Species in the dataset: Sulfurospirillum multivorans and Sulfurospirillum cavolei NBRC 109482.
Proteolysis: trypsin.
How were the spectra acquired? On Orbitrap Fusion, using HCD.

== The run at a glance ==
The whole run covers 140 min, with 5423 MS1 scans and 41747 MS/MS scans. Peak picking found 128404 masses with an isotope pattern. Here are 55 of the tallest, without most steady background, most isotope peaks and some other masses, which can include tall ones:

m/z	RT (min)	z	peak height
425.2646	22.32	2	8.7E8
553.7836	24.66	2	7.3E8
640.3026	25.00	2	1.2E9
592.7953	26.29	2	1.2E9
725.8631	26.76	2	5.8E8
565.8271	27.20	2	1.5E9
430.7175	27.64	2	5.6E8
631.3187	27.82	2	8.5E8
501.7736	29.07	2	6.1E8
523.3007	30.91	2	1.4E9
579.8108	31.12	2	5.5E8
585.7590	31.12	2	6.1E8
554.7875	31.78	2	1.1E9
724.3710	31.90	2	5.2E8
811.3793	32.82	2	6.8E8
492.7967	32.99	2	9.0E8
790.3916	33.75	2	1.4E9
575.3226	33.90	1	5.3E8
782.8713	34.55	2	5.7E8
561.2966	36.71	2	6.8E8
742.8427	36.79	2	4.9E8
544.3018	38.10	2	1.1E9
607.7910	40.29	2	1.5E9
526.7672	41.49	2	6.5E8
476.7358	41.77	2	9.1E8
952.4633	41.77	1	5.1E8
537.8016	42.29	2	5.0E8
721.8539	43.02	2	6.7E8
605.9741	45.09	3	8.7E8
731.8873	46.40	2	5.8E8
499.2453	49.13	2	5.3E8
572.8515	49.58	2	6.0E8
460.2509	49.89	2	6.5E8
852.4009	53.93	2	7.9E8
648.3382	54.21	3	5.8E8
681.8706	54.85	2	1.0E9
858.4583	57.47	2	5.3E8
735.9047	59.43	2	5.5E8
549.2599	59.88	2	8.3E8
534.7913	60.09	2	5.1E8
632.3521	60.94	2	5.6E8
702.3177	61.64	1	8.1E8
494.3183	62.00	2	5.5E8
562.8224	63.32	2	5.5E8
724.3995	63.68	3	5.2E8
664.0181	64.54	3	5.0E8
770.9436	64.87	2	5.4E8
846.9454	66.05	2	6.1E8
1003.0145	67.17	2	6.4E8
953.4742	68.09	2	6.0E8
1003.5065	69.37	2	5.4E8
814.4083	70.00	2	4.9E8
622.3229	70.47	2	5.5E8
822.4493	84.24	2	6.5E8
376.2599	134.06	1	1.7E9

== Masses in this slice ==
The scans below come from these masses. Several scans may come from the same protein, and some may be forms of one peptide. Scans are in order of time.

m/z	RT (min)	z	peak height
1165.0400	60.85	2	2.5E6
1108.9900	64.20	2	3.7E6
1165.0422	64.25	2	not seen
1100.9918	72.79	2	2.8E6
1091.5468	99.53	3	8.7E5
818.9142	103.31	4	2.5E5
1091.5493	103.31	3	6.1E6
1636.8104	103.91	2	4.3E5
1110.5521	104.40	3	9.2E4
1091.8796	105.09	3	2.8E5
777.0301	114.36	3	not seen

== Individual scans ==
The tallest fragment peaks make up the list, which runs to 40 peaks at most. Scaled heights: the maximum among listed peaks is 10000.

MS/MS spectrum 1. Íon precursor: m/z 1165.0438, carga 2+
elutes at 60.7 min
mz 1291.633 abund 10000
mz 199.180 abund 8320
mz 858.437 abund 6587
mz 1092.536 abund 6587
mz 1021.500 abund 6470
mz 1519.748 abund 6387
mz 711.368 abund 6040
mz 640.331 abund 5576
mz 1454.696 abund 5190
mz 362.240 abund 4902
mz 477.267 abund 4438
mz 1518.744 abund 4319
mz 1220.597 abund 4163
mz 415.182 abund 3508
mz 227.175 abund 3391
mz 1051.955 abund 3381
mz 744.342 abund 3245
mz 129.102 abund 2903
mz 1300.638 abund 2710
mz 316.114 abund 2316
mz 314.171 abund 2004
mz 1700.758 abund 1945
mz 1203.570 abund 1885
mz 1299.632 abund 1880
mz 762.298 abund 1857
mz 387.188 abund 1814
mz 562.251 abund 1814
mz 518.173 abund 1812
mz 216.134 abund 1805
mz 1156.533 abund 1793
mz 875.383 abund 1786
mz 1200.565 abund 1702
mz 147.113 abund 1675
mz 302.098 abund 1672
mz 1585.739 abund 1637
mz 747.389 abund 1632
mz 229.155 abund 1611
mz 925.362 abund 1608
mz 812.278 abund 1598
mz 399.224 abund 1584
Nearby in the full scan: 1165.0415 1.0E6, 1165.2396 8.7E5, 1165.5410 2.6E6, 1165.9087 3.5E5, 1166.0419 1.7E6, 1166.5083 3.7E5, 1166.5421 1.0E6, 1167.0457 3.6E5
Annotation: 129.102 y1-18, 147.113 y1, 199.180 a2, 216.134 int. SK, 227.175 b2, 302.098 int. GDE, 362.240 y3, 399.224 b4, 415.182 int. IGDE, 477.267 y4, 640.331 y5, 711.368 y6, 744.342 b7, 858.437 y7, 875.383 b8, 1021.500 y8, 1051.955 y18^2, 1092.536 y9, 1156.533 precursor-17^2, 1203.570 y10-17, 1220.597 y10, 1291.633 y11, 1454.696 y12, 1585.739 y13, 1700.758 y14
Hits:
- IIGDETDMYAQAYFAYDSKK	secure

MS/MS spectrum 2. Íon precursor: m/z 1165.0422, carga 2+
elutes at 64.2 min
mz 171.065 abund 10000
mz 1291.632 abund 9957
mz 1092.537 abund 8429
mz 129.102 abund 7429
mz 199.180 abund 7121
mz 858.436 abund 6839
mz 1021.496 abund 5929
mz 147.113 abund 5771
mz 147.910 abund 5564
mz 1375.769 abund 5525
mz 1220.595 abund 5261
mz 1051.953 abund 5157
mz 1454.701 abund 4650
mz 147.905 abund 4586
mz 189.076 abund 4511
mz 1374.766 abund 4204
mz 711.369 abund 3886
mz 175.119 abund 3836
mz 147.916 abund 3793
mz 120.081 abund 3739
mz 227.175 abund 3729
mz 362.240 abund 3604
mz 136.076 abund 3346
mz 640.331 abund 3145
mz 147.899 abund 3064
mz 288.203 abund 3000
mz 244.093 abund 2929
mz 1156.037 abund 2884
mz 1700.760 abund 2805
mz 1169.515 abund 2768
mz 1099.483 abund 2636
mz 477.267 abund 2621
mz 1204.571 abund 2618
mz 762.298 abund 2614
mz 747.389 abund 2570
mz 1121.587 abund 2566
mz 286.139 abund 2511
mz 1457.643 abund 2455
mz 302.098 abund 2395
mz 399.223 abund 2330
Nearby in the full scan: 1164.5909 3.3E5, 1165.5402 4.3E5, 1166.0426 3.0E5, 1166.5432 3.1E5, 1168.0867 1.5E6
Same precursor as scan 1, but 4 min later. The peaks in common include scan 1's y7, y8, y9, y10, y11, y12, y14 and y18^2.
Annotation: 120.081 immonium F, 129.102 y1-18, 136.076 immonium Y, 147.113 y1, 199.180 a2, 227.175 b2, 286.139 int. IGD, 302.098 int. GDE, 362.240 y3, 399.223 b4, 477.267 y4, 640.331 y5, 711.369 y6, 858.436 y7, 1021.496 y8, 1051.953 y18^2, 1092.537 y9, 1099.483 y19-18^2, 1156.037 precursor-18^2, 1220.595 y10, 1291.632 y11, 1454.701 y12, 1700.760 y14
Hits:
- IIGDETDMYAQAYFAYDSKK	secure

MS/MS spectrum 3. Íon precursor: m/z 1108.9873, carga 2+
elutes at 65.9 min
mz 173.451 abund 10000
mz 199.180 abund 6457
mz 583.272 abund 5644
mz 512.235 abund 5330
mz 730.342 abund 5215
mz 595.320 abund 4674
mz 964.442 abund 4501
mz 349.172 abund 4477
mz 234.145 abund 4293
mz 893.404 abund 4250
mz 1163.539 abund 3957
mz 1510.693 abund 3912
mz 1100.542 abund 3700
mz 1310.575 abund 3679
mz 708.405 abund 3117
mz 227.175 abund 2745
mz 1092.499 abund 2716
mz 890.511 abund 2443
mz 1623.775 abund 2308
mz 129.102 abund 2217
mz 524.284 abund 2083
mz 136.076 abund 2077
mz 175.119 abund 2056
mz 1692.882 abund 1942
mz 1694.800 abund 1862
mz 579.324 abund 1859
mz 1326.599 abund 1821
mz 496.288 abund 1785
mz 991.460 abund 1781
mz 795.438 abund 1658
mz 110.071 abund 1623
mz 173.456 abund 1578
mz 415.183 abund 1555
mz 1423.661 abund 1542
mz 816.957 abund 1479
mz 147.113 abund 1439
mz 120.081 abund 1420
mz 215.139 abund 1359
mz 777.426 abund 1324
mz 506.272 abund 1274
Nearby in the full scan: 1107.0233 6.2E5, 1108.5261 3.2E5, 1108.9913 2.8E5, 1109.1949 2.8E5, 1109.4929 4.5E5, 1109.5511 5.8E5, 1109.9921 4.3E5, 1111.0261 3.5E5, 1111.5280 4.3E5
Annotation: 120.081 immonium F, 129.102 y1-18, 136.076 immonium Y, 147.113 y1, 199.180 a2, 227.175 b2, 234.145 y2, 349.172 y3, 415.183 int. IGDE, 512.235 y4, 583.272 y5, 730.342 y6, 893.404 y7, 964.442 y8, 1092.499 y9, 1163.539 y10, 1326.599 y11
Hits:
- IIGDETDM[Oxidation]YAQAYFAYDSK	secure

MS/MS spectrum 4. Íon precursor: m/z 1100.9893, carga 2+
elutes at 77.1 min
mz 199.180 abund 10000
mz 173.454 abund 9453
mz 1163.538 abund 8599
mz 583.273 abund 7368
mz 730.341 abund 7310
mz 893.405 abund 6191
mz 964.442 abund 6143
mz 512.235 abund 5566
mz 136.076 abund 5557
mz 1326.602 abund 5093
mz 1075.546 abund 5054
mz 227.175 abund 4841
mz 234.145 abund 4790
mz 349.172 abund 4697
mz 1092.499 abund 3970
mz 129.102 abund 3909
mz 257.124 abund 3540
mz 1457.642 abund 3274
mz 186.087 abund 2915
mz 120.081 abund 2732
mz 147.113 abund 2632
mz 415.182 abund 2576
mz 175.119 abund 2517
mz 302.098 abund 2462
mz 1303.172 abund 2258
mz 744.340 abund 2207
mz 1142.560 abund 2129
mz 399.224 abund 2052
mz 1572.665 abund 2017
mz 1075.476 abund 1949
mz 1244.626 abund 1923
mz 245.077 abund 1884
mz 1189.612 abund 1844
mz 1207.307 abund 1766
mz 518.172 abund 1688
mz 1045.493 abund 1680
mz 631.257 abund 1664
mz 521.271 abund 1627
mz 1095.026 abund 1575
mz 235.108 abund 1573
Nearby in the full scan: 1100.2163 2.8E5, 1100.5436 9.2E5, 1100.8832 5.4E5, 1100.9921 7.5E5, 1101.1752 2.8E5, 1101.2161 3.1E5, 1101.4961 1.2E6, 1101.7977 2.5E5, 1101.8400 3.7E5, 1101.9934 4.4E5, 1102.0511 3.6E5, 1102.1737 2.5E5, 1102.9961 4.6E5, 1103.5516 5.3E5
Against scan 3, the neutral mass is about 16.00 Da lighter. Recurring here: that scan's y4, y5, y6, y7, y8, y9, y10 and y11.
Annotation: 120.081 immonium F, 129.102 y1-18, 136.076 immonium Y, 147.113 y1, 199.180 a2, 227.175 b2, 234.145 y2, 235.108 int. YA, 245.077 int. DE, 302.098 int. GDE, 349.172 y3, 399.224 b4, 415.182 int. IGDE, 512.235 y4, 583.273 y5, 730.341 y6, 744.340 b7, 893.405 y7, 964.442 y8, 1075.476 y9-17, 1092.499 y9, 1163.538 y10, 1326.602 y11, 1457.642 y12, 1572.665 y13
Hits:
- IIGDETDMYAQAYFAYDSK	secure

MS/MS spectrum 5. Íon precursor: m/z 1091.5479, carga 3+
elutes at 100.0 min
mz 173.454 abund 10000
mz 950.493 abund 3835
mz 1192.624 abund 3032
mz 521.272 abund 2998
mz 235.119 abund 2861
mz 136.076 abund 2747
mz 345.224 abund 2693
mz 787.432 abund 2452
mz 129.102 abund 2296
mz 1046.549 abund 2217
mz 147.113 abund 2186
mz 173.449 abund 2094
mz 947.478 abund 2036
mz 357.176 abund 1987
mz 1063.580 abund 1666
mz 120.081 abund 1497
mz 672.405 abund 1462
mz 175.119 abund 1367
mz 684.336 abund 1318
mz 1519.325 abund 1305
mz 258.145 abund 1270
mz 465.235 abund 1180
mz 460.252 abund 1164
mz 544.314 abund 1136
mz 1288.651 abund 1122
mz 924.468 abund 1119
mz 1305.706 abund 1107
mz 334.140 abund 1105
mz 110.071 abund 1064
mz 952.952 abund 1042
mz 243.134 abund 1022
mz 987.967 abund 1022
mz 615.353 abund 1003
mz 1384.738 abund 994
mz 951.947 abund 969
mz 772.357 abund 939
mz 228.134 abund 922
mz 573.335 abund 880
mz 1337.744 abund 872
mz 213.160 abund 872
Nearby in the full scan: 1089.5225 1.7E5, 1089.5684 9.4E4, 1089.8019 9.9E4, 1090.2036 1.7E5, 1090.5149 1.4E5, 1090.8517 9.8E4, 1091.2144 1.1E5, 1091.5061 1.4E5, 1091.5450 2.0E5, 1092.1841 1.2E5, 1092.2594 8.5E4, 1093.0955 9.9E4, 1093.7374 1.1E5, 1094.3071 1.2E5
Annotation: 110.071 immonium H, 120.081 immonium F, 136.076 immonium Y, 175.119 y1, 213.160 int. LV, 235.119 int. PH, 243.134 int. LE, 258.145 int. SVA, 334.140 b3-18, 345.224 y3, 460.252 y4, 465.235 b4, 573.335 y5, 672.405 y6, 787.432 y7, 950.493 y8, 1046.549 y9-17, 1063.580 y9, 1192.624 y10, 1305.706 y11
Hits:
- STYLVSNPHFVAC[Carbamidomethyl]SVAAYLELYDVIDGIR	probable

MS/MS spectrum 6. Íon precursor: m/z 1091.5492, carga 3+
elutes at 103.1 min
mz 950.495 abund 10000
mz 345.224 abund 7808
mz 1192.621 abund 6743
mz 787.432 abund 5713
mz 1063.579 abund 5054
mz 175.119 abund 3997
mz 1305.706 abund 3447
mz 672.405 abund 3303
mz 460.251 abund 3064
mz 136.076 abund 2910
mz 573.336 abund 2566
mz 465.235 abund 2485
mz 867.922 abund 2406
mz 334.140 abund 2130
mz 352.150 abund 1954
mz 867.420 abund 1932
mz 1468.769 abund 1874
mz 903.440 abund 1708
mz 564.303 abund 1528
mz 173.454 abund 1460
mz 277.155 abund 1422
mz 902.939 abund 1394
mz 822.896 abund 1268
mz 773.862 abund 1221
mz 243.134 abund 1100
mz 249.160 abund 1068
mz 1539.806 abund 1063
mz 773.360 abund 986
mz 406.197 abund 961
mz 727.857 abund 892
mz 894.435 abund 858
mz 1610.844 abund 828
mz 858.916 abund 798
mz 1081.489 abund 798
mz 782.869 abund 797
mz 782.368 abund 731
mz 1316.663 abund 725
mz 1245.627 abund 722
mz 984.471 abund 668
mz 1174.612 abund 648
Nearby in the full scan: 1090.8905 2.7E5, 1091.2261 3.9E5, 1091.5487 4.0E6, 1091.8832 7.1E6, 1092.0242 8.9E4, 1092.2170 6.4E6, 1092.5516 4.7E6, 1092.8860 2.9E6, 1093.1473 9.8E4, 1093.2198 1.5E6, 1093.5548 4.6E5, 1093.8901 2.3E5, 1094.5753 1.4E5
The same precursor as scan 5, but 3 min later. Shared peaks include that scan's y4, y5, y6, y7, y8, y9, y10 and y11.
Annotation: 136.076 immonium Y, 175.119 y1, 243.134 int. LE, 249.160 int. YL-28, 277.155 int. YL, 334.140 b3-18, 345.224 y3, 352.150 b3, 406.197 int. YLE, 460.251 y4, 465.235 b4, 564.303 b5, 573.336 y5, 672.405 y6, 773.360 b14-18^2, 773.862 b14-18^2+i, 782.368 b14^2, 782.869 b14^2+i, 787.432 y7, 822.896 b15-18^2, 867.420 b16^2, 867.922 b16^2+i, 902.939 b17^2, 903.440 b17^2+i, 950.495 y8, 984.471 b18^2, 1063.579 y9, 1174.612 y10-18, 1192.621 y10, 1245.627 b11, 1305.706 y11, 1316.663 b12, 1468.769 y12, 1539.806 y13, 1610.844 y14
Hits:
- STYLVSNPHFVAC[Carbamidomethyl]SVAAYLELYDVIDGIR	secure

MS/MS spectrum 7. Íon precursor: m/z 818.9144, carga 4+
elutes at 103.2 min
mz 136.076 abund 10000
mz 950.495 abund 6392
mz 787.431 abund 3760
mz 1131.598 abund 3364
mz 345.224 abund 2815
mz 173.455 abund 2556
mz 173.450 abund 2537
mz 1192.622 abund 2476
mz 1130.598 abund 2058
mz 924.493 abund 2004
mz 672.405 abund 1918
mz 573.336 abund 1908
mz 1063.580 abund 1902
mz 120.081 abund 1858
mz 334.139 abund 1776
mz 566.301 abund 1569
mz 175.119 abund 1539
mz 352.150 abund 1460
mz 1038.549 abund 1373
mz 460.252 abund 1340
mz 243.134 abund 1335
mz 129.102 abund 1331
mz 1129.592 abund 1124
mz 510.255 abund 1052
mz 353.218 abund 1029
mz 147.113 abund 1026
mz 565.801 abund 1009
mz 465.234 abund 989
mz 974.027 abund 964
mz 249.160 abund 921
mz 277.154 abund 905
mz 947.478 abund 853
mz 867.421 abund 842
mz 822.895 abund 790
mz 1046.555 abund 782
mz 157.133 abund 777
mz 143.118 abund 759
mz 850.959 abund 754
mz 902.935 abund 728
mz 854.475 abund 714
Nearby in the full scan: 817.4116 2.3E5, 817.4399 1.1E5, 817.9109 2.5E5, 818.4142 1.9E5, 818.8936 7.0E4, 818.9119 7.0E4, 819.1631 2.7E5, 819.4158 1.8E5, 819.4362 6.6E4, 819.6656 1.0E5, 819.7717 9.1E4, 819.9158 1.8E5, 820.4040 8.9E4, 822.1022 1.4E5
The same neutral mass as scan 6, in a different charge state and at about the same time. Recurring here: scan 6's y3, y4, y5, y6, y7, y8, y9 and y10.
Annotation: 120.081 immonium F, 136.076 immonium Y, 175.119 y1, 243.134 int. LE, 249.160 int. YL-28, 277.154 int. YL, 334.139 b3-18, 345.224 y3, 352.150 b3, 460.252 y4, 465.234 b4, 573.336 y5, 672.405 y6, 787.431 y7, 822.895 b15-18^2, 867.421 b16^2, 902.935 b17^2, 950.495 y8, 1046.555 y9-17, 1063.580 y9, 1192.622 y10
Hits:
- STYLVSNPHFVAC[Carbamidomethyl]SVAAYLELYDVIDGIR	probable

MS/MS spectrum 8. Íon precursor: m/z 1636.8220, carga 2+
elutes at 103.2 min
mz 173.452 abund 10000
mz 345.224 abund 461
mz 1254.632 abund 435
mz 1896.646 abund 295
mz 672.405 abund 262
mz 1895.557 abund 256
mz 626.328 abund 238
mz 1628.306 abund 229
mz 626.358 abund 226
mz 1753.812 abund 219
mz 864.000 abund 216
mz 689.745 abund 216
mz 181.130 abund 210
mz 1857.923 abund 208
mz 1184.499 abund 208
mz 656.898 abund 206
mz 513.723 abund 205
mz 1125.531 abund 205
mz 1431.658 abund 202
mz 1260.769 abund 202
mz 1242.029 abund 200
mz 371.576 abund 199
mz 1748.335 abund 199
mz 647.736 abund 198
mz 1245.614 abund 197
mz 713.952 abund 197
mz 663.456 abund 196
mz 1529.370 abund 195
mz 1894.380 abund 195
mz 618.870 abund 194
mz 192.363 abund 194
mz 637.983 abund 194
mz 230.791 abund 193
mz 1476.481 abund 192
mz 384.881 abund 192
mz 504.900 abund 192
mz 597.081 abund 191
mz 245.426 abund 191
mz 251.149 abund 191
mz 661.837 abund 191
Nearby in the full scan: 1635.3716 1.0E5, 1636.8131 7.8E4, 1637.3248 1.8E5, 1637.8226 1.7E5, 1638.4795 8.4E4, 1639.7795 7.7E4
The same neutral mass as scan 6, in a different charge state and at about the same time. Shared peaks include scan 6's b11, y3 and y6.
Annotation: 345.224 y3, 672.405 y6, 1245.614 b11, 1254.632 y22^2, 1628.306 precursor-17^2
Hits:
- STYLVSNPHFVAC[Carbamidomethyl]SVAAYLELYDVIDGIR	uncertain

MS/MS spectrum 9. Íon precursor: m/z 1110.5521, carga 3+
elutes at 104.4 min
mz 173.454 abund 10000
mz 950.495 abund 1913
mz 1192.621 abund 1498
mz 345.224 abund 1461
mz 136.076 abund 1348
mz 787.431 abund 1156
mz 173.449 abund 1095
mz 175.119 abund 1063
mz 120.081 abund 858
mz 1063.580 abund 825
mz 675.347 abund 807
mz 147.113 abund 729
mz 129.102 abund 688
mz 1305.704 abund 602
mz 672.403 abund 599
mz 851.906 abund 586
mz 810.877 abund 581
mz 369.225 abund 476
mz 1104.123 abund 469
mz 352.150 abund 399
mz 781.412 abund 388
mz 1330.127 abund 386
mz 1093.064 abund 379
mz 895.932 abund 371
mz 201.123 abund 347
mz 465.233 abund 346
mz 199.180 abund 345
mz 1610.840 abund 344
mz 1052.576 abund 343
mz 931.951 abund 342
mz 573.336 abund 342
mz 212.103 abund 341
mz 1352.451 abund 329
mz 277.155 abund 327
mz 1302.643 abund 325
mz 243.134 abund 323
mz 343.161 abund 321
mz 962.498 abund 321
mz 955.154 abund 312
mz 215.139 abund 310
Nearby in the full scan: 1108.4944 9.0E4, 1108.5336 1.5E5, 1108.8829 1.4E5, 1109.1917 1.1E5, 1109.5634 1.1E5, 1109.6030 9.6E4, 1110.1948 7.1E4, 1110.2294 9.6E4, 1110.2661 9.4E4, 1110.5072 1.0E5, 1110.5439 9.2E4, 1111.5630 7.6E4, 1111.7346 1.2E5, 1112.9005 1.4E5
Relative to scan 7, the neutral mass is about 57.01 Da heavier. The peaks in common include that scan's y1, y3, y5, y6, y7, y8, y9 and y10. Moved by the same mass, divided by the ion's charge: scan 7's b16^2 to 895.932.
Annotation: 120.081 immonium F, 136.076 immonium Y, 175.119 y1, 212.103 int. NP, 215.139 int. LE-28, 243.134 int. LE, 277.155 int. YL, 345.224 y3, 352.150 b3, 465.233 b4, 573.336 y5, 672.403 y6, 787.431 y7, 810.877 b14^2, 851.906 b15-17^2, 895.932 b16^2, 950.495 y8, 1063.580 y9, 1192.621 y10, 1302.643 b11, 1305.704 y11, 1610.840 y14
Hits:
- STYLVSNPH[Carbamidomethyl]FVAC[Carbamidomethyl]SVAAYLELYDVIDGIR	favoured

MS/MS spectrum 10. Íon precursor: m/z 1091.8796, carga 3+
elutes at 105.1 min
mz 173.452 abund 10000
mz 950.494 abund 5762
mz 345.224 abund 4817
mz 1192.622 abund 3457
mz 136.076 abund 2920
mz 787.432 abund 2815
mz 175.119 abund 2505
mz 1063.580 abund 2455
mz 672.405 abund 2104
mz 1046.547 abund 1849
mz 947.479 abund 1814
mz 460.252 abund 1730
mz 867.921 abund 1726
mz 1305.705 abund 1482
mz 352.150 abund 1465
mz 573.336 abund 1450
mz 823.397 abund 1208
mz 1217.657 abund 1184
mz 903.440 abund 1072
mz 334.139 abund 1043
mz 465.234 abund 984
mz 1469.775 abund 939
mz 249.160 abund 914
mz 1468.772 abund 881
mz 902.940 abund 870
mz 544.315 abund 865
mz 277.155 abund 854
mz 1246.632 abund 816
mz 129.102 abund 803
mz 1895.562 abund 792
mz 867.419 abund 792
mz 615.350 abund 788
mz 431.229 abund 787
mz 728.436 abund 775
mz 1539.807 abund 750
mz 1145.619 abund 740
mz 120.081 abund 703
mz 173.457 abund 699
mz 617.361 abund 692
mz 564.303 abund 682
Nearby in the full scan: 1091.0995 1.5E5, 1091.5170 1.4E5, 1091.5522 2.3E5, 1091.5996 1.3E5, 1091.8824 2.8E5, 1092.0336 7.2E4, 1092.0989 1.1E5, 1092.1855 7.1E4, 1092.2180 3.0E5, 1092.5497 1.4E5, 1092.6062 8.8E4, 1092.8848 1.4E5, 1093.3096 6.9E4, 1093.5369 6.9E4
Annotation: 120.081 immonium F, 136.076 immonium Y, 175.119 y1, 249.160 int. YL-28, 277.155 int. YL, 334.139 b3-18, 345.224 y3, 352.150 b3, 460.252 y4, 465.234 b4, 564.303 b5, 573.336 y5, 672.405 y6, 787.432 y7, 867.419 b16^2, 867.921 b16^2+i, 902.940 b17^2, 903.440 b17^2+i, 950.494 y8, 1046.547 y9-17, 1063.580 y9, 1192.622 y10, 1305.705 y11, 1468.772 y12, 1469.775 y12+i, 1539.807 y13
Hits:
- STYLVSNPHFVAC[Carbamidomethyl]SVAAYLELYDVIDGIR isolated at M+1	uncertain
- STYLVSN[Deamidated]PHFVAC[Carbamidomethyl]SVAAYLELYDVIDGIR	uncertain
Deamidation and a 13C precursor both add about 1 Da.

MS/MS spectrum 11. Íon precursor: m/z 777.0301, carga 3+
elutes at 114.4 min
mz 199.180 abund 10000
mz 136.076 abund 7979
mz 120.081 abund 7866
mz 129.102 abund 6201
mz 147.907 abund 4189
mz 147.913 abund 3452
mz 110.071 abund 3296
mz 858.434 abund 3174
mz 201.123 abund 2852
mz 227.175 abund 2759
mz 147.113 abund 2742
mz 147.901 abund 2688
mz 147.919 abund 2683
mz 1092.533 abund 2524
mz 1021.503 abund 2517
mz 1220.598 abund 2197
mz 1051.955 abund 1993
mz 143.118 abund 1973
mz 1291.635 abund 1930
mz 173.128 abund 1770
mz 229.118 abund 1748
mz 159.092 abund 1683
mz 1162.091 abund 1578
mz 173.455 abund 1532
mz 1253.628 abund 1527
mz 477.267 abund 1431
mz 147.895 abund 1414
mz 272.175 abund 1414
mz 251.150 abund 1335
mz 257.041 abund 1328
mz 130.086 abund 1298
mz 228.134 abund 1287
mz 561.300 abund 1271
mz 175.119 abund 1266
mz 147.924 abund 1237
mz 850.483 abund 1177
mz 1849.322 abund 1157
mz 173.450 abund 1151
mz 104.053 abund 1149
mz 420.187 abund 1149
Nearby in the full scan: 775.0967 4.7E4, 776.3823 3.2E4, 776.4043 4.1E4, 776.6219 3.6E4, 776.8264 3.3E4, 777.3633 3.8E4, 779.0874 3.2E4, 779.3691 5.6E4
Same neutral mass as scan 2, in a different charge state, but 50 min later. The peaks in common include that scan's y1, y4, y7, y8, y9, y10, y11 and y18^2.
Annotation: 104.053 immonium M, 120.081 immonium F, 129.102 y1-18, 130.086 y1-17, 136.076 immonium Y, 147.113 y1, 199.180 a2, 227.175 b2, 477.267 y4, 858.434 y7, 1021.503 y8, 1051.955 y18^2, 1092.533 y9, 1220.598 y10, 1291.635 y11
Hits:
- IIGDETDMYAQAYFAYDSKK	probable

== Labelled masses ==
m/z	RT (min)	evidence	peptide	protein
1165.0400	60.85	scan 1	IIGDETDMYAQAYFAYDSKK	por
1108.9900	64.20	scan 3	IIGDETDM[Oxidation]YAQAYFAYDSK	por
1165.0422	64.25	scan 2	IIGDETDMYAQAYFAYDSKK	por
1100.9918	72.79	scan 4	IIGDETDMYAQAYFAYDSK	por
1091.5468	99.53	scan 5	STYLVSNPHFVAC[Carbamidomethyl]SVAAYLELYDVIDGIR	por
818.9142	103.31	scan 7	STYLVSNPHFVAC[Carbamidomethyl]SVAAYLELYDVIDGIR	por
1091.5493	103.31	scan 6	STYLVSNPHFVAC[Carbamidomethyl]SVAAYLELYDVIDGIR	por
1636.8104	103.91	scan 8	STYLVSNPHFVAC[Carbamidomethyl]SVAAYLELYDVIDGIR (uncertain)	por, if the peptide is right
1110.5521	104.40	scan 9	STYLVSNPH[Carbamidomethyl]FVAC[Carbamidomethyl]SVAAYLELYDVIDGIR (uncertain)	por, if the peptide is right
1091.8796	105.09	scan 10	STYLVSNPHFVAC[Carbamidomethyl]SVAAYLELYDVIDGIR isolated at M+1 (uncertain)	por
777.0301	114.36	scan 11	IIGDETDMYAQAYFAYDSKK	por

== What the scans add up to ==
- Scans 1, 2, 3, 4, 5, 6, 7, 10 and 11: 3 peptides of Pyruvate-ferredoxin/flavodoxin oxidoreductase (por, A0AA86AQI5). These scans cover residues 439-458 and 476-504 of its 1187 residues. Scans 8 and 9 may belong here too.